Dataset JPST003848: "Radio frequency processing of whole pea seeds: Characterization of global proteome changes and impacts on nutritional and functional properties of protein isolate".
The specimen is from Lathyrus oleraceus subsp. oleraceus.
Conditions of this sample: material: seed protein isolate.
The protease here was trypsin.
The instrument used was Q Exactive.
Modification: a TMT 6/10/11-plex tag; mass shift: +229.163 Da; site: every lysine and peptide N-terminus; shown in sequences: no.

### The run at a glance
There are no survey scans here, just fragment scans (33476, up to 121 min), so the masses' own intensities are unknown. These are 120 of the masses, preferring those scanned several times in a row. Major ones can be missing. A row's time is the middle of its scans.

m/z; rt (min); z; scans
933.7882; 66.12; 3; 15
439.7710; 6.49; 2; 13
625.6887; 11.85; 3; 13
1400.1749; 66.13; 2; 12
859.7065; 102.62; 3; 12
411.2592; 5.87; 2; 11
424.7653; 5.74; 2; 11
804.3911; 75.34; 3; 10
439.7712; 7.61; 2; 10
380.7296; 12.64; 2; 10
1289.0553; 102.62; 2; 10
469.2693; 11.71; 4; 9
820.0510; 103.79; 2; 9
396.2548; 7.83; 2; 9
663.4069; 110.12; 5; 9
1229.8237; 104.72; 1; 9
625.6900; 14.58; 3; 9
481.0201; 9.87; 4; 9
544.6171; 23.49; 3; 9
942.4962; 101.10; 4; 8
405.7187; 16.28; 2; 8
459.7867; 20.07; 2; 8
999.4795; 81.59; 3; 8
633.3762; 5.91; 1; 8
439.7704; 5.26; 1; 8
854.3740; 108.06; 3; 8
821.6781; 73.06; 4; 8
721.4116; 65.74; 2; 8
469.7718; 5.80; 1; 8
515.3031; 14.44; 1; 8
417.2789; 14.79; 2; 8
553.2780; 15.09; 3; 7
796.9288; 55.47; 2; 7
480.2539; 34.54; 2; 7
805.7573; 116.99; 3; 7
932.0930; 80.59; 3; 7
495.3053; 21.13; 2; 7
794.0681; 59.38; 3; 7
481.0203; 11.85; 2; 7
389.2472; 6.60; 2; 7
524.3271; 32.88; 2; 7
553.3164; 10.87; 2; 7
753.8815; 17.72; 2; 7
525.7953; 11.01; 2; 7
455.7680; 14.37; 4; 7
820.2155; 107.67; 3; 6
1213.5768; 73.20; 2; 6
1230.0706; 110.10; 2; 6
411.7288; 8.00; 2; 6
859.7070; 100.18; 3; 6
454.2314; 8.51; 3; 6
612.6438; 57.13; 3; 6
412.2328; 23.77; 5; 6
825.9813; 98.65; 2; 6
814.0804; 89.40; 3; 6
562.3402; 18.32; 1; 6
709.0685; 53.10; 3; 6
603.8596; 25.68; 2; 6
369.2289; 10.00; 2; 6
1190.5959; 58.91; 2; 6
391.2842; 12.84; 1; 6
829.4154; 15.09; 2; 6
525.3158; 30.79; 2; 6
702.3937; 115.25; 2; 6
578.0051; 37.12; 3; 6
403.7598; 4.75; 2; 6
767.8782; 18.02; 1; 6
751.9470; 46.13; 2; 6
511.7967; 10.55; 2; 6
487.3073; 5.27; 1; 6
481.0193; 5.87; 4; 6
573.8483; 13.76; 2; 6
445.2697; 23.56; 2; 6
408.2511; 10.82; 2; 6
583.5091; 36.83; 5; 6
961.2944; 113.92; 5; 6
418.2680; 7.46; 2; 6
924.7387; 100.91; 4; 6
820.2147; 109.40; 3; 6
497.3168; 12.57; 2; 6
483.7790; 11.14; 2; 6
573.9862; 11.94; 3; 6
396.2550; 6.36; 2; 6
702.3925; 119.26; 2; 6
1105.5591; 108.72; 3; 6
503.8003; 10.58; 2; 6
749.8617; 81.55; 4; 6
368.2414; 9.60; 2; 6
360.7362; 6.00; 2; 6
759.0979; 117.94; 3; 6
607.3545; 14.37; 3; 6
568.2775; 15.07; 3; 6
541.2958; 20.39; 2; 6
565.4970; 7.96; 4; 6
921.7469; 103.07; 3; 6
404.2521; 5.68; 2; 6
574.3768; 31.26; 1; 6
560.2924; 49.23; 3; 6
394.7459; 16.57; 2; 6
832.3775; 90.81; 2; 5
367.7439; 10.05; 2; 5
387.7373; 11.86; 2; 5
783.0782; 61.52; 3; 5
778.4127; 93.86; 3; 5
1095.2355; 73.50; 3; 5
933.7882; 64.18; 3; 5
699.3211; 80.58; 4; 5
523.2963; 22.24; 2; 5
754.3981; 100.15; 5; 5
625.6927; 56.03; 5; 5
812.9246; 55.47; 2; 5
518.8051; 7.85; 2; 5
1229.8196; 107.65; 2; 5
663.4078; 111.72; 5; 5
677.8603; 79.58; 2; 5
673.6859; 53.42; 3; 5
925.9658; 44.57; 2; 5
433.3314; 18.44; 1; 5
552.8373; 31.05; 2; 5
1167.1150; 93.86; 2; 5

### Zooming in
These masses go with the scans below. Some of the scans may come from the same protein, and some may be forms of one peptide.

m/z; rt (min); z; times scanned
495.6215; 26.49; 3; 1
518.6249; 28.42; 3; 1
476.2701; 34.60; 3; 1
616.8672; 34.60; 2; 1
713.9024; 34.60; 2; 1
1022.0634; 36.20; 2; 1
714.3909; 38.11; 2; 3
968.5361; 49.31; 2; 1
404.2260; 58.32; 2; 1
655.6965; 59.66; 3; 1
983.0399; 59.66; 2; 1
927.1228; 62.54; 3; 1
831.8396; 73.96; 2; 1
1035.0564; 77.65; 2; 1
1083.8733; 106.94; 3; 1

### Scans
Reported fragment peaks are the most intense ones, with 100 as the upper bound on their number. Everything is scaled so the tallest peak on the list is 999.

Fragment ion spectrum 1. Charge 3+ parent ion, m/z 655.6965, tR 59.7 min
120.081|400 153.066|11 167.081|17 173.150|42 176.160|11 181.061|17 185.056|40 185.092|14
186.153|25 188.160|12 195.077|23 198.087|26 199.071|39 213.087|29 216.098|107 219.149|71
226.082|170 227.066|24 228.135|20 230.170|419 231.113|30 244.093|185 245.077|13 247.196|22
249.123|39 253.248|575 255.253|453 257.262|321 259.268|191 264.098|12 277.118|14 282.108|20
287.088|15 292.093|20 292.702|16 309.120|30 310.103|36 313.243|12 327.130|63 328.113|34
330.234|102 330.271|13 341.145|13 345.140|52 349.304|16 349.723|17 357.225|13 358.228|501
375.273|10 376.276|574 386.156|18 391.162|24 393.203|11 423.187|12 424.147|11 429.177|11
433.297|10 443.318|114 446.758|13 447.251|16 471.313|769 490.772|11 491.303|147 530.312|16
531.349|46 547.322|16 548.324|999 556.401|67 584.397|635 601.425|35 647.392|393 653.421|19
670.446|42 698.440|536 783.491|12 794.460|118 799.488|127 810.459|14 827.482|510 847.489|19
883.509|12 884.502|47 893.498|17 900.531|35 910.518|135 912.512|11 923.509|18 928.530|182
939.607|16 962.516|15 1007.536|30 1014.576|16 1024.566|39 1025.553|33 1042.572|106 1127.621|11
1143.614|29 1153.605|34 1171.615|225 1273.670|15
Annotated peaks: 376.276 y1 +K | 491.303 y2 +D | 548.324 y3 +G | 647.392 y4 +V | 794.460 y5 +F | 923.509 y6 +E | 358.228 b1 +Q | 471.313 b2 +L | 584.397 b3 +L | 698.440 b4 +N | 827.482 b5 +E | 928.530 b6 +T | 1042.572 b7 +N | 1171.615 b8 +E | 530.312 y3-H2O | 810.459 b5-NH3 | 910.518 b6-H2O | 1024.566 b7-H2O | 1025.553 b7-NH3 | 1153.605 b8-H2O | 330.234 a1 | 443.318 a2 | 556.401 a3 | 670.446 a4 | 799.488 a5 | 900.531 a6 | 1014.576 a7 | 1143.614 a8 | 198.087 internal TN-H2O | 216.098 internal TN | 226.082 internal NE-H2O | 228.135 internal LN | 244.093 internal NE | 249.123 internal EF-CO | 277.118 internal EF | 327.130 internal NET-H2O | 345.140 internal NET | 391.162 internal NEF | 120.081 imm. F | 230.170 intact tag
Top hit: QLLNETNEFVGDK
Match probability: 0.99
Not ruled out: none found

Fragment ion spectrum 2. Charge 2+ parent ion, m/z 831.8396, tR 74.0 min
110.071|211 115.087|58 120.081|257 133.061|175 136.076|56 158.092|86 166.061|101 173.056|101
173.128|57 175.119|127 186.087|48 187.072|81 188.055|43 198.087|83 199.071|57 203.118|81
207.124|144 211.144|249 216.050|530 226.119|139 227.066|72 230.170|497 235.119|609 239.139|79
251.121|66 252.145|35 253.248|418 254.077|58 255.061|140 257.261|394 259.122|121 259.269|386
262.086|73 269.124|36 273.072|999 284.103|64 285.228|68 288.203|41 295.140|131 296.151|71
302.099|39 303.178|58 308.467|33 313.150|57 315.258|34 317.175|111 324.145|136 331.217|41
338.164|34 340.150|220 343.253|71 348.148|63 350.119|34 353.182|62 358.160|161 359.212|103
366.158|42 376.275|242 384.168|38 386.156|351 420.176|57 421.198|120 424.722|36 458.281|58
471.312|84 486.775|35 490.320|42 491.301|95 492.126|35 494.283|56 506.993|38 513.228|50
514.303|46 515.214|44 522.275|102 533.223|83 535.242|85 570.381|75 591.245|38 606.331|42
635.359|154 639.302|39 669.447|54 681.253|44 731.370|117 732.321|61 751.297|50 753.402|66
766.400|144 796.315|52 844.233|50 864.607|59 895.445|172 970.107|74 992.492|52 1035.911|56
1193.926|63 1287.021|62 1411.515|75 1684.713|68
Annotated peaks: none
Top hit: unidentified

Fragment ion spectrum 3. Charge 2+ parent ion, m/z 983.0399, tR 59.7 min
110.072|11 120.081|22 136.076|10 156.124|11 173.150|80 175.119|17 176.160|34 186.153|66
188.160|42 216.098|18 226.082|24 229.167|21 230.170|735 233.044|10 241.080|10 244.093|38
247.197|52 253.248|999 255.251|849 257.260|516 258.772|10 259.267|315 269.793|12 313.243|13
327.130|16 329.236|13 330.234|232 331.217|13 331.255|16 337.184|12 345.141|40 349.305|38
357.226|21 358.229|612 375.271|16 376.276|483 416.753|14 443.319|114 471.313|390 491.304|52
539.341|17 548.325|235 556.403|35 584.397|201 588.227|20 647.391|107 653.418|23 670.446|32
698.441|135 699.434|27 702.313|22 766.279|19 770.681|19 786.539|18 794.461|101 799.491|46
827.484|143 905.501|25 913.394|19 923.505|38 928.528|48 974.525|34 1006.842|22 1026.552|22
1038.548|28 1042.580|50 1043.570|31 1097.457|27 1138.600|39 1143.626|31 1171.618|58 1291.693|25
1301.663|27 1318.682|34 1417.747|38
Same neutral mass as scan 1, at another charge and at about the same time. Shared peaks include scan 1's b7, b8, y1, y2, y3, y4, y5 and y6.
Annotated peaks: 376.276 y1 +K | 491.304 y2 +D | 548.325 y3 +G | 647.391 y4 +V | 794.461 y5 +F | 923.505 y6 +E | 1138.600 y8 +TN | 358.229 b1 +Q | 471.313 b2 +L | 584.397 b3 +L | 698.441 b4 +N | 827.484 b5 +E | 928.528 b6 +T | 1042.580 b7 +N | 1171.618 b8 +E | 1318.682 b9 +F | 1417.747 b10 +V | 905.501 y6-H2O | 1301.663 b9-NH3 | 330.234 a1 | 443.319 a2 | 556.403 a3 | 670.446 a4 | 799.491 a5 | 1143.626 a8 | 974.525 parent-NH3^2 | 216.098 internal TN | 226.082 internal NE-H2O | 244.093 internal NE | 327.130 internal NET-H2O | 345.141 internal NET | 120.081 imm. F | 230.170 intact tag
Top hit: QLLNETNEFVGDK
Match probability: 0.99
Not ruled out: none found

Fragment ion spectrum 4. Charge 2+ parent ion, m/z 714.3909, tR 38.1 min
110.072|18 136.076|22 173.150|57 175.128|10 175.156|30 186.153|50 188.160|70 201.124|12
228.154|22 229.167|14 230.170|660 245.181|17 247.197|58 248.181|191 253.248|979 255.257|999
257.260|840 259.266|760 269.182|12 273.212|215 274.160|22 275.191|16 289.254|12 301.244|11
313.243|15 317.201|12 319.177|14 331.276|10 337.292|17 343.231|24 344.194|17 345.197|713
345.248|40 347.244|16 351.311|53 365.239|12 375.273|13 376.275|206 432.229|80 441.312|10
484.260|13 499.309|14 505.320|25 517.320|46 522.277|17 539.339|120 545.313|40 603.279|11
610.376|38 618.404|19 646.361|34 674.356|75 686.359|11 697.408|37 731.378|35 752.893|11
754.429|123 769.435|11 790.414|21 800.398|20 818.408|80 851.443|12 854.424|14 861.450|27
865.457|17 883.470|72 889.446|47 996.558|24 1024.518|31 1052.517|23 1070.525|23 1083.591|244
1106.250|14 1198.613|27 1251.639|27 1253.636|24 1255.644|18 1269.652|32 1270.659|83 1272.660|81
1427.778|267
Annotated peaks: 376.275 y1 +K | 539.339 y2 +Y | 610.376 y3 +A | 697.408 y4 +S | 754.429 y5 +G | 883.470 y6 +E | 996.558 y7 +I | 1083.591 y8 +S | 345.197 b1 +N[Deamidated] | 432.229 b2 +S | 545.313 b3 +I | 674.356 b4 +E | 731.378 b5 +G | 818.408 b6 +S | 889.446 b7 +A | 1052.517 b8 +Y | 865.457 y6-H2O | 800.398 b6-H2O | 317.201 a1 | 517.320 a3 | 646.361 a4 | 790.414 a6 | 861.450 a7 | 1024.518 a8 | 1427.778 parent | 136.076 imm. Y | 230.170 intact tag
Top hit: N[Deamidated]SIEGSAYK
Match probability: 0.99
Not ruled out: none found

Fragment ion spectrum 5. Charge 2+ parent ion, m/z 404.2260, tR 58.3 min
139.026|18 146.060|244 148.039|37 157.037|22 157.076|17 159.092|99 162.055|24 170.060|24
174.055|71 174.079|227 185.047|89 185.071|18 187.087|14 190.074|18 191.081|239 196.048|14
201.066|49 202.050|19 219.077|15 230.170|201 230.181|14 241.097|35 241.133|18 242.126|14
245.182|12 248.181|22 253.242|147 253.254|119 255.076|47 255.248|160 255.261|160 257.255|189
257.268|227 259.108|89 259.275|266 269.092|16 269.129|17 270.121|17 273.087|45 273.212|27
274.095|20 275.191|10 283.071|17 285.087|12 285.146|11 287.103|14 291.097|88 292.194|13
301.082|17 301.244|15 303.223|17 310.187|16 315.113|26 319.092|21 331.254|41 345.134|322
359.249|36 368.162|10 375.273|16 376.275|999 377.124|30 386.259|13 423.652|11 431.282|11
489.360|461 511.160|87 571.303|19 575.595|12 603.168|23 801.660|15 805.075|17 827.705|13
Annotated peaks: none
Top hit: not identified

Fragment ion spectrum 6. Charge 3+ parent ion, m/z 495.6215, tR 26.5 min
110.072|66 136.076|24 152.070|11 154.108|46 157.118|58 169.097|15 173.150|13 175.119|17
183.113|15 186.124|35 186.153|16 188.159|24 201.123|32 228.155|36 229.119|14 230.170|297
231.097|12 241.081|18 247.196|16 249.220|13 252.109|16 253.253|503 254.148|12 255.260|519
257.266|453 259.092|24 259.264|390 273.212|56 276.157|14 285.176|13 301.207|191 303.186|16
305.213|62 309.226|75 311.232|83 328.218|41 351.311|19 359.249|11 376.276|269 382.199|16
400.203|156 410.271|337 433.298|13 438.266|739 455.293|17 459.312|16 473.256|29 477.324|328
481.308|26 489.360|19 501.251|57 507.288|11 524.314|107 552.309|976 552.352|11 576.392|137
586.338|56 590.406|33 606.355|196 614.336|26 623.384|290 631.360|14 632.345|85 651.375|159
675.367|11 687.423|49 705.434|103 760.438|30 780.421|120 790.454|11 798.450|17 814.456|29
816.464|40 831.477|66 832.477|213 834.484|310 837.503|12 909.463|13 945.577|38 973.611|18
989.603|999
Annotated peaks: 376.276 y1 +K | 477.324 y2 +T | 576.392 y3 +V | 705.434 y4 +E | 834.484 y5 +E | 301.207 b1 +A | 438.266 b2 +H | 552.309 b3 +N | 651.375 b4 +V | 780.421 b5 +E | 909.463 b6 +E | 359.249 y1-NH3 | 459.312 y2-H2O | 687.423 y4-H2O | 816.464 y5-H2O | 382.199 b5-NH3^2 | 273.212 a1 | 410.271 a2 | 524.314 a3 | 623.384 a4 | 183.113 internal VT-H2O | 201.123 internal VT | 229.119 internal VE | 231.097 internal EE-CO | 241.081 internal EE-H2O | 252.109 internal HN | 259.092 internal EE | 110.072 imm. H | 230.170 intact tag
Top hit: AHNVEEVTK
Match probability: 0.99
Not ruled out: none found

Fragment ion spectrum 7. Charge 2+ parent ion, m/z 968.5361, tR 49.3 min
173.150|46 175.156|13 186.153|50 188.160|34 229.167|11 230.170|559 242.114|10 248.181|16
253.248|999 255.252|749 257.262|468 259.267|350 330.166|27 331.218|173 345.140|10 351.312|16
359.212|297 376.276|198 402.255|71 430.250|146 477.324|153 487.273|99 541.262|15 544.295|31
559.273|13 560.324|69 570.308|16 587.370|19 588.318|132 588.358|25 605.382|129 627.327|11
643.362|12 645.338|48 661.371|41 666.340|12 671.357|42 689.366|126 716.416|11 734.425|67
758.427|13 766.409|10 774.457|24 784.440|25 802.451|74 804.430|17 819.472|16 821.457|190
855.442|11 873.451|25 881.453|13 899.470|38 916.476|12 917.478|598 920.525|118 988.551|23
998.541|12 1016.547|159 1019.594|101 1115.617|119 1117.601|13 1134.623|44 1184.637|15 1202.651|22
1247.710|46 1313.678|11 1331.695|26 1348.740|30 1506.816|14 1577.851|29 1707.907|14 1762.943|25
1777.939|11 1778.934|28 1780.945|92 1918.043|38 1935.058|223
Annotated peaks: 376.276 y1 +K | 477.324 y2 +T | 605.382 y3 +Q | 734.425 y4 +E | 821.457 y5 +S | 920.525 y6 +V | 1019.594 y7 +V | 1134.623 y8 +D | 1247.710 y9 +L | 1348.740 y10 +T | 1506.816 y12 +GT | 1577.851 y13 +A | 359.212 b1 +E | 430.250 b2 +A | 487.273 b3 +G | 588.318 b4 +T | 689.366 b5 +T | 802.451 b6 +L | 917.478 b7 +D | 1016.547 b8 +V | 1115.617 b9 +V | 1202.651 b10 +S | 1331.695 b11 +E | 587.370 y3-H2O | 588.358 y3-NH3 | 716.416 y4-H2O | 804.430 y5-NH3 | 1117.601 y8-NH3 | 570.308 b4-H2O | 671.357 b5-H2O | 784.440 b6-H2O | 899.470 b7-H2O | 998.541 b8-H2O | 1184.637 b10-H2O | 1313.678 b11-H2O | 331.218 a1 | 402.255 a2 | 560.324 a4 | 661.371 a5 | 774.457 a6 | 988.551 a8 | 330.166 internal TLD | 345.140 internal SEQ | 230.170 intact tag
Top hit: EAGTTLDVVSEQTK
Match probability: 0.99
Not ruled out: none found

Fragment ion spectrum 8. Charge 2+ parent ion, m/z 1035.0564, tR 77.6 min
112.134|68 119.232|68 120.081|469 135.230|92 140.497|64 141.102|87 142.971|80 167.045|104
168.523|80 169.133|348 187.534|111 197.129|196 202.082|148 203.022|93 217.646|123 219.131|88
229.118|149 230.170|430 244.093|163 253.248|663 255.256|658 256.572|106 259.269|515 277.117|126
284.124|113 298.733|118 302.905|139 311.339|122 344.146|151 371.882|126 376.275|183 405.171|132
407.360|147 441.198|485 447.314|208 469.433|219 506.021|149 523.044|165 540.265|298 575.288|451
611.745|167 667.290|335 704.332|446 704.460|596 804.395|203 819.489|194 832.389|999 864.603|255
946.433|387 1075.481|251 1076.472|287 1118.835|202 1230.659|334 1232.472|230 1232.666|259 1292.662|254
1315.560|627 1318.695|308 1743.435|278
Annotated peaks: none
Top hit: no reliable match

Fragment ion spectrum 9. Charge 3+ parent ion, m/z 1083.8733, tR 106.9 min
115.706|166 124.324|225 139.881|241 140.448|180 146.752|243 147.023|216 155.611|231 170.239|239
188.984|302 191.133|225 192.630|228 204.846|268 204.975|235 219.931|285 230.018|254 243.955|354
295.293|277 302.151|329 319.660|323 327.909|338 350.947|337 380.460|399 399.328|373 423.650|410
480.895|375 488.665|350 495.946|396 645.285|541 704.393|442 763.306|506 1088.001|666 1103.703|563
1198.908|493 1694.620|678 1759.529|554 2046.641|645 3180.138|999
Annotated peaks: none
Top hit: unassigned

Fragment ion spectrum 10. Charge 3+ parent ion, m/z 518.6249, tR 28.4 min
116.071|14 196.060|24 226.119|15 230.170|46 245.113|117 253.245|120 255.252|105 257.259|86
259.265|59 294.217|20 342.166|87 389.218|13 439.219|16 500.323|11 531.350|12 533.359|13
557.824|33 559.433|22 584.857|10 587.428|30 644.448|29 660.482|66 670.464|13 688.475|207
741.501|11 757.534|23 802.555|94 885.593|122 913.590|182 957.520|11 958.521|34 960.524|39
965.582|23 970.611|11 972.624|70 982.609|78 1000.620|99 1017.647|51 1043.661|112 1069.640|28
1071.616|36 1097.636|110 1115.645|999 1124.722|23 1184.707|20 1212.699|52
Annotated peaks: 245.113 y2 +PE | 342.166 y3 +P | 439.219 y4 +P | 587.428 b1 +K | 294.217 b1^2 | 688.475 b2 +T | 913.590 b4 +PQ | 1000.620 b5 +S | 1115.645 b6 +D | 1212.699 b7 +P | 670.464 b2-H2O | 982.609 b5-H2O | 1097.636 b6-H2O | 559.433 a1 | 660.482 a2 | 757.534 a3 | 885.593 a4 | 972.624 a5 | 1184.707 a7 | 226.119 internal PQ | 230.170 intact tag
Top hit: KTPQSDPPPE
Match probability: 0.99
Not ruled out: none found

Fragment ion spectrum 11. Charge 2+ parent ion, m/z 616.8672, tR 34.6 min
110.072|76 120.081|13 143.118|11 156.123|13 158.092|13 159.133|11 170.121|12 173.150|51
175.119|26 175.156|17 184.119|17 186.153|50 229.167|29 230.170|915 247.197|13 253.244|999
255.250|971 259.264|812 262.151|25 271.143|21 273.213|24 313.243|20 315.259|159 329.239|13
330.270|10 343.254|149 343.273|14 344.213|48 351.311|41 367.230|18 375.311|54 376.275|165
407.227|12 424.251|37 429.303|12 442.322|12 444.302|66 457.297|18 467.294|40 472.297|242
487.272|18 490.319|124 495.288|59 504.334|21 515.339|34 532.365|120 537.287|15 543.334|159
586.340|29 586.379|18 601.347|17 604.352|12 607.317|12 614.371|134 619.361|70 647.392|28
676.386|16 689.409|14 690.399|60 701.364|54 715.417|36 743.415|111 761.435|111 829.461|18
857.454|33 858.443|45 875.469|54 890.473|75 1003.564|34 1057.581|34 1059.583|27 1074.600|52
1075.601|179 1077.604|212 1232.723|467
Annotated peaks: 376.275 y1 +K | 490.319 y2 +N | 619.361 y3 +E | 690.399 y4 +A | 761.435 y5 +A | 890.473 y6 +E | 343.254 b1 +L | 472.297 b2 +E | 543.334 b3 +A | 614.371 b4 +A | 743.415 b5 +E | 857.454 b6 +N | 601.347 y3-H2O | 315.259 a1 | 444.302 a2 | 515.339 a3 | 586.379 a4 | 715.417 a5 | 829.461 a6 | 1232.723 parent | 230.170 intact tag
Top hit: LEAAENK
Match probability: 0.99
Not ruled out: none found

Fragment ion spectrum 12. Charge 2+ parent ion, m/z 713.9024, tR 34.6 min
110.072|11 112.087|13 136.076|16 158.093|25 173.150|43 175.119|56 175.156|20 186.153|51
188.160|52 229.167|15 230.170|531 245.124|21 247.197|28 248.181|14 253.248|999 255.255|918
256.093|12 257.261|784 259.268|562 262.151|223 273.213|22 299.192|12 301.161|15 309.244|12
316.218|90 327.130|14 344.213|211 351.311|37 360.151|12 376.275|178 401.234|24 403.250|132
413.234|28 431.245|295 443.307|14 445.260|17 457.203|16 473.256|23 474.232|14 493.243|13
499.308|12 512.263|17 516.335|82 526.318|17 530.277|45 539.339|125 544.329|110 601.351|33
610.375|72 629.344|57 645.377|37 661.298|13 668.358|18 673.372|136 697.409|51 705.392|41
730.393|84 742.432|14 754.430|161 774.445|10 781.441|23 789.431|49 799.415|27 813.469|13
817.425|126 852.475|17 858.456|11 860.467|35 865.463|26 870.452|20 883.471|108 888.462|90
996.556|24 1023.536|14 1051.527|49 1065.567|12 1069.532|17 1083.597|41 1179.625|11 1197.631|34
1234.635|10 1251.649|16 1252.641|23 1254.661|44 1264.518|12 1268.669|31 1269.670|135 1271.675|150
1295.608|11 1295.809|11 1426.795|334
Against scan 4, the neutral mass is about 0.98 Da lighter. Recurring here: scan 4's y1, y2, y3, y4, y5, y6, y7 and y8. Shifted by that mass: that scan's b1 to 344.213, b2 to 431.245, b3 to 544.329, b4 to 673.372, b5 to 730.393.
Annotated peaks: 376.275 y1 +K | 539.339 y2 +Y | 610.375 y3 +A | 697.409 y4 +S | 754.430 y5 +G | 883.471 y6 +E | 996.556 y7 +I | 1083.597 y8 +S | 344.213 b1 +N | 431.245 b2 +S | 544.329 b3 +I | 673.372 b4 +E | 730.393 b5 +G | 817.425 b6 +S | 888.462 b7 +A | 1051.527 b8 +Y | 865.463 y6-H2O | 413.234 b2-H2O | 526.318 b3-H2O | 799.415 b6-H2O | 870.452 b7-H2O | 316.218 a1 | 403.250 a2 | 516.335 a3 | 645.377 a4 | 789.431 a6 | 860.467 a7 | 1023.536 a8 | 705.392 parent-NH3^2 | 1426.795 parent | 136.076 imm. Y | 230.170 intact tag
Top hit: NSIEGSAYK
Match probability: 0.99
Not ruled out: none found

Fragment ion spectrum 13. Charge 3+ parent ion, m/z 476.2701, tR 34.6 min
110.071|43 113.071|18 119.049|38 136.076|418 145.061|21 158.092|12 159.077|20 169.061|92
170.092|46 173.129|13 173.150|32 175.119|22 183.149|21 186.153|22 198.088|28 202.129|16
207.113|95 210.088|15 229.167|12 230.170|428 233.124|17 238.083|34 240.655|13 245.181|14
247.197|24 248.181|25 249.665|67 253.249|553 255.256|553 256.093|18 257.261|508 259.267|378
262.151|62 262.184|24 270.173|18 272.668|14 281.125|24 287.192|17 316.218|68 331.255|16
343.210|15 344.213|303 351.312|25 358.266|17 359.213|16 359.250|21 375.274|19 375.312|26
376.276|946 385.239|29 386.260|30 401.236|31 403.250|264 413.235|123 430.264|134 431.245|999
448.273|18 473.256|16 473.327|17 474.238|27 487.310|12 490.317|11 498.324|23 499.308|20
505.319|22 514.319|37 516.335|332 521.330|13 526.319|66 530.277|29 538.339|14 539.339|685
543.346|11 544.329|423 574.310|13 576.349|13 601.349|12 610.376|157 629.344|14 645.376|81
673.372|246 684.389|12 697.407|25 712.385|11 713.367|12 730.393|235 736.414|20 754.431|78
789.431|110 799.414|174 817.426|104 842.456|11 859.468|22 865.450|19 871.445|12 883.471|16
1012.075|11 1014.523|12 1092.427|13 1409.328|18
Same neutral mass as scan 12, at another charge and at about the same time. The peaks in common include that scan's b5, b6, y1, y2, y3, y4, y5 and y6.
Annotated peaks: 376.276 y1 +K | 539.339 y2 +Y | 270.173 y2^2 | 610.376 y3 +A | 697.407 y4 +S | 754.431 y5 +G | 883.471 y6 +E | 344.213 b1 +N | 431.245 b2 +S | 544.329 b3 +I | 673.372 b4 +E | 730.393 b5 +G | 817.426 b6 +S | 358.266 y1-H2O | 359.250 y1-NH3 | 521.330 y2-H2O | 736.414 y5-H2O | 413.235 b2-H2O | 526.319 b3-H2O | 712.385 b5-H2O | 713.367 b5-NH3 | 799.414 b6-H2O | 316.218 a1 | 403.250 a2 | 516.335 a3 | 645.376 a4 | 789.431 a6 | 145.061 internal GS | 159.077 internal SA | 136.076 imm. Y | 230.170 intact tag
Top hit: NSIEGSAYK
Match probability: 0.99
Not ruled out: none found

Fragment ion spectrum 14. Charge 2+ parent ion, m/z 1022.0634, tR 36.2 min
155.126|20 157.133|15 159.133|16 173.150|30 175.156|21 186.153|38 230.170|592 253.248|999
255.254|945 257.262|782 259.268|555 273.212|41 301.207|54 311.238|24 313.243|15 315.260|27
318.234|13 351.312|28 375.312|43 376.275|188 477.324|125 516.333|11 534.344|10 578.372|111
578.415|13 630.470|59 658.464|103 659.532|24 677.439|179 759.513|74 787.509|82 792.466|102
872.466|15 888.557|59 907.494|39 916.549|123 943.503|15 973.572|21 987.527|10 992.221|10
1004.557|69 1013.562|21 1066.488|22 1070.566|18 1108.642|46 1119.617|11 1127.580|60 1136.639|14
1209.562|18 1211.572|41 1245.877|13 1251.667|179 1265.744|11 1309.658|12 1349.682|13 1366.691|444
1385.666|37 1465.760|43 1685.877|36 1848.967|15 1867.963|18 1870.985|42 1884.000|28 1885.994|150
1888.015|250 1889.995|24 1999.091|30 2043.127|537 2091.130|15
Annotated peaks: 376.275 y1 +K | 477.324 y2 +T | 578.372 y3 +T | 677.439 y4 +V | 792.466 y5 +D | 907.494 y6 +D | 1070.566 y7 +Y | 1127.580 y8 +G | 1385.666 y10 +EE | 301.207 b1 +A | 658.464 b2 +K | 787.509 b3 +E | 916.549 b4 +E | 973.572 b5 +G | 1136.639 b6 +Y | 1251.667 b7 +D | 1366.691 b8 +D | 1465.760 b9 +V | 1119.617 b6-NH3 | 273.212 a1 | 630.470 a2 | 759.513 a3 | 888.557 a4 | 1108.642 a6 | 1013.562 parent-NH3^2 | 2043.127 parent | 230.170 intact tag
Top hit: AKEEGYDDVTTK
Match probability: 0.99
Not ruled out: none found

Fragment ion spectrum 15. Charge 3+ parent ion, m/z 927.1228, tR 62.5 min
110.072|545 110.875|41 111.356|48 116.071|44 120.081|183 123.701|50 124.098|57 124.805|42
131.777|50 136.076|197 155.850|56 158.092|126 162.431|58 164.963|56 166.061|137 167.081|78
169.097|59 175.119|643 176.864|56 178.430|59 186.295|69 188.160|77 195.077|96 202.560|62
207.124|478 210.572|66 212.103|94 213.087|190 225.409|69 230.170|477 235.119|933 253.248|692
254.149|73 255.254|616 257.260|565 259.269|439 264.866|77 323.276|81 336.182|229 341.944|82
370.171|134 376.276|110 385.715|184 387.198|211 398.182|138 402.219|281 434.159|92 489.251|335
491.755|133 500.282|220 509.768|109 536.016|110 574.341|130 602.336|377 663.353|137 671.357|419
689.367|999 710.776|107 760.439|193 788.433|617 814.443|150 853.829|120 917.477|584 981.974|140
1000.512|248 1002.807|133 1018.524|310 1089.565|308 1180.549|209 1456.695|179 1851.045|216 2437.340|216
Annotated peaks: 175.119 y1 +R | 387.198 y3 +PD | 500.282 y4 +I | 1180.549 y10 | 1456.695 y12 +YL | 402.219 b2 +GD | 489.251 b3 +S | 602.336 b4 +I | 689.367 b5 +S | 788.433 b6 +V | 917.477 b7 +E | 1018.524 b8 +T | 1089.565 b9 +A | 158.092 y1-NH3 | 370.171 y3-NH3 | 671.357 b5-H2O | 1000.512 b8-H2O | 574.341 a4 | 760.439 a6 | 169.097 internal AP | 207.124 internal PH-CO | 213.087 internal PD | 235.119 internal PH | 398.182 internal PHY | 110.072 imm. H | 120.081 imm. F | 136.076 imm. Y | 230.170 intact tag
Top hit: GDSISVETAPHYLTFSSEEIPDR
Match probability: 0.99
Not ruled out: none found

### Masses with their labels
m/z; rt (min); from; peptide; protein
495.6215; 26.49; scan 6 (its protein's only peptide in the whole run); AHNVEEVTK; Phytocyanin domain-containing protein (A0A9D5ARE5) (rests on one peptide)
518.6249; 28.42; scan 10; KTPQSDPPPE; Lipocalin/cytosolic fatty-acid binding domain-containing protein (A0A9D4X6Z1)
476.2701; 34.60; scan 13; NSIEGSAYK; Lipocalin/cytosolic fatty-acid binding domain-containing protein (A0A9D4X6Z1)
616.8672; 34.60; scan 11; LEAAENK; allantoinase (A0A9D5H0T8)
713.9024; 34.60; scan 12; NSIEGSAYK; Lipocalin/cytosolic fatty-acid binding domain-containing protein (A0A9D4X6Z1)
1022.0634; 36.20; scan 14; AKEEGYDDVTTK; Lipocalin/cytosolic fatty-acid binding domain-containing protein (A0A9D4X6Z1)
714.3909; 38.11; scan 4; N[Deamidated]SIEGSAYK; Lipocalin/cytosolic fatty-acid binding domain-containing protein (A0A9D4X6Z1)
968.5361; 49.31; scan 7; EAGTTLDVVSEQTK; Triose-phosphate isomerase (A0A9D5ANH2)
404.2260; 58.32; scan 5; unknown; -
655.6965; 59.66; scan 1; QLLNETNEFVGDK; Triose-phosphate isomerase (A0A9D5ANH2)
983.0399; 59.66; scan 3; QLLNETNEFVGDK; Triose-phosphate isomerase (A0A9D5ANH2)
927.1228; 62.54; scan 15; GDSISVETAPHYLTFSSEEIPDR; allantoinase (A0A9D5H0T8)
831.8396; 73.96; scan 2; unknown; -
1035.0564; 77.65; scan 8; unknown; -
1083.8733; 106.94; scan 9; unknown; -

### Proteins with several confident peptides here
- Scans 1, 3 and 7: 2 peptides of Triose-phosphate isomerase (KIW84_057850, A0A9D5ANH2). These scans cover residues 101-113 and 136-149 of its 252 residues.
- Scans 4, 10, 12, 13 and 14: 3 peptides of Lipocalin/cytosolic fatty-acid binding domain-containing protein (KIW84_040232, A0A9D4X6Z1). These scans cover residues 67-75, 147-158 and 161-170 of its 170 residues.
- Scans 11 and 15: 2 peptides of allantoinase (KIW84_015483, A0A9D5H0T8). These scans cover residues 159-165 and 316-338 of its 511 residues.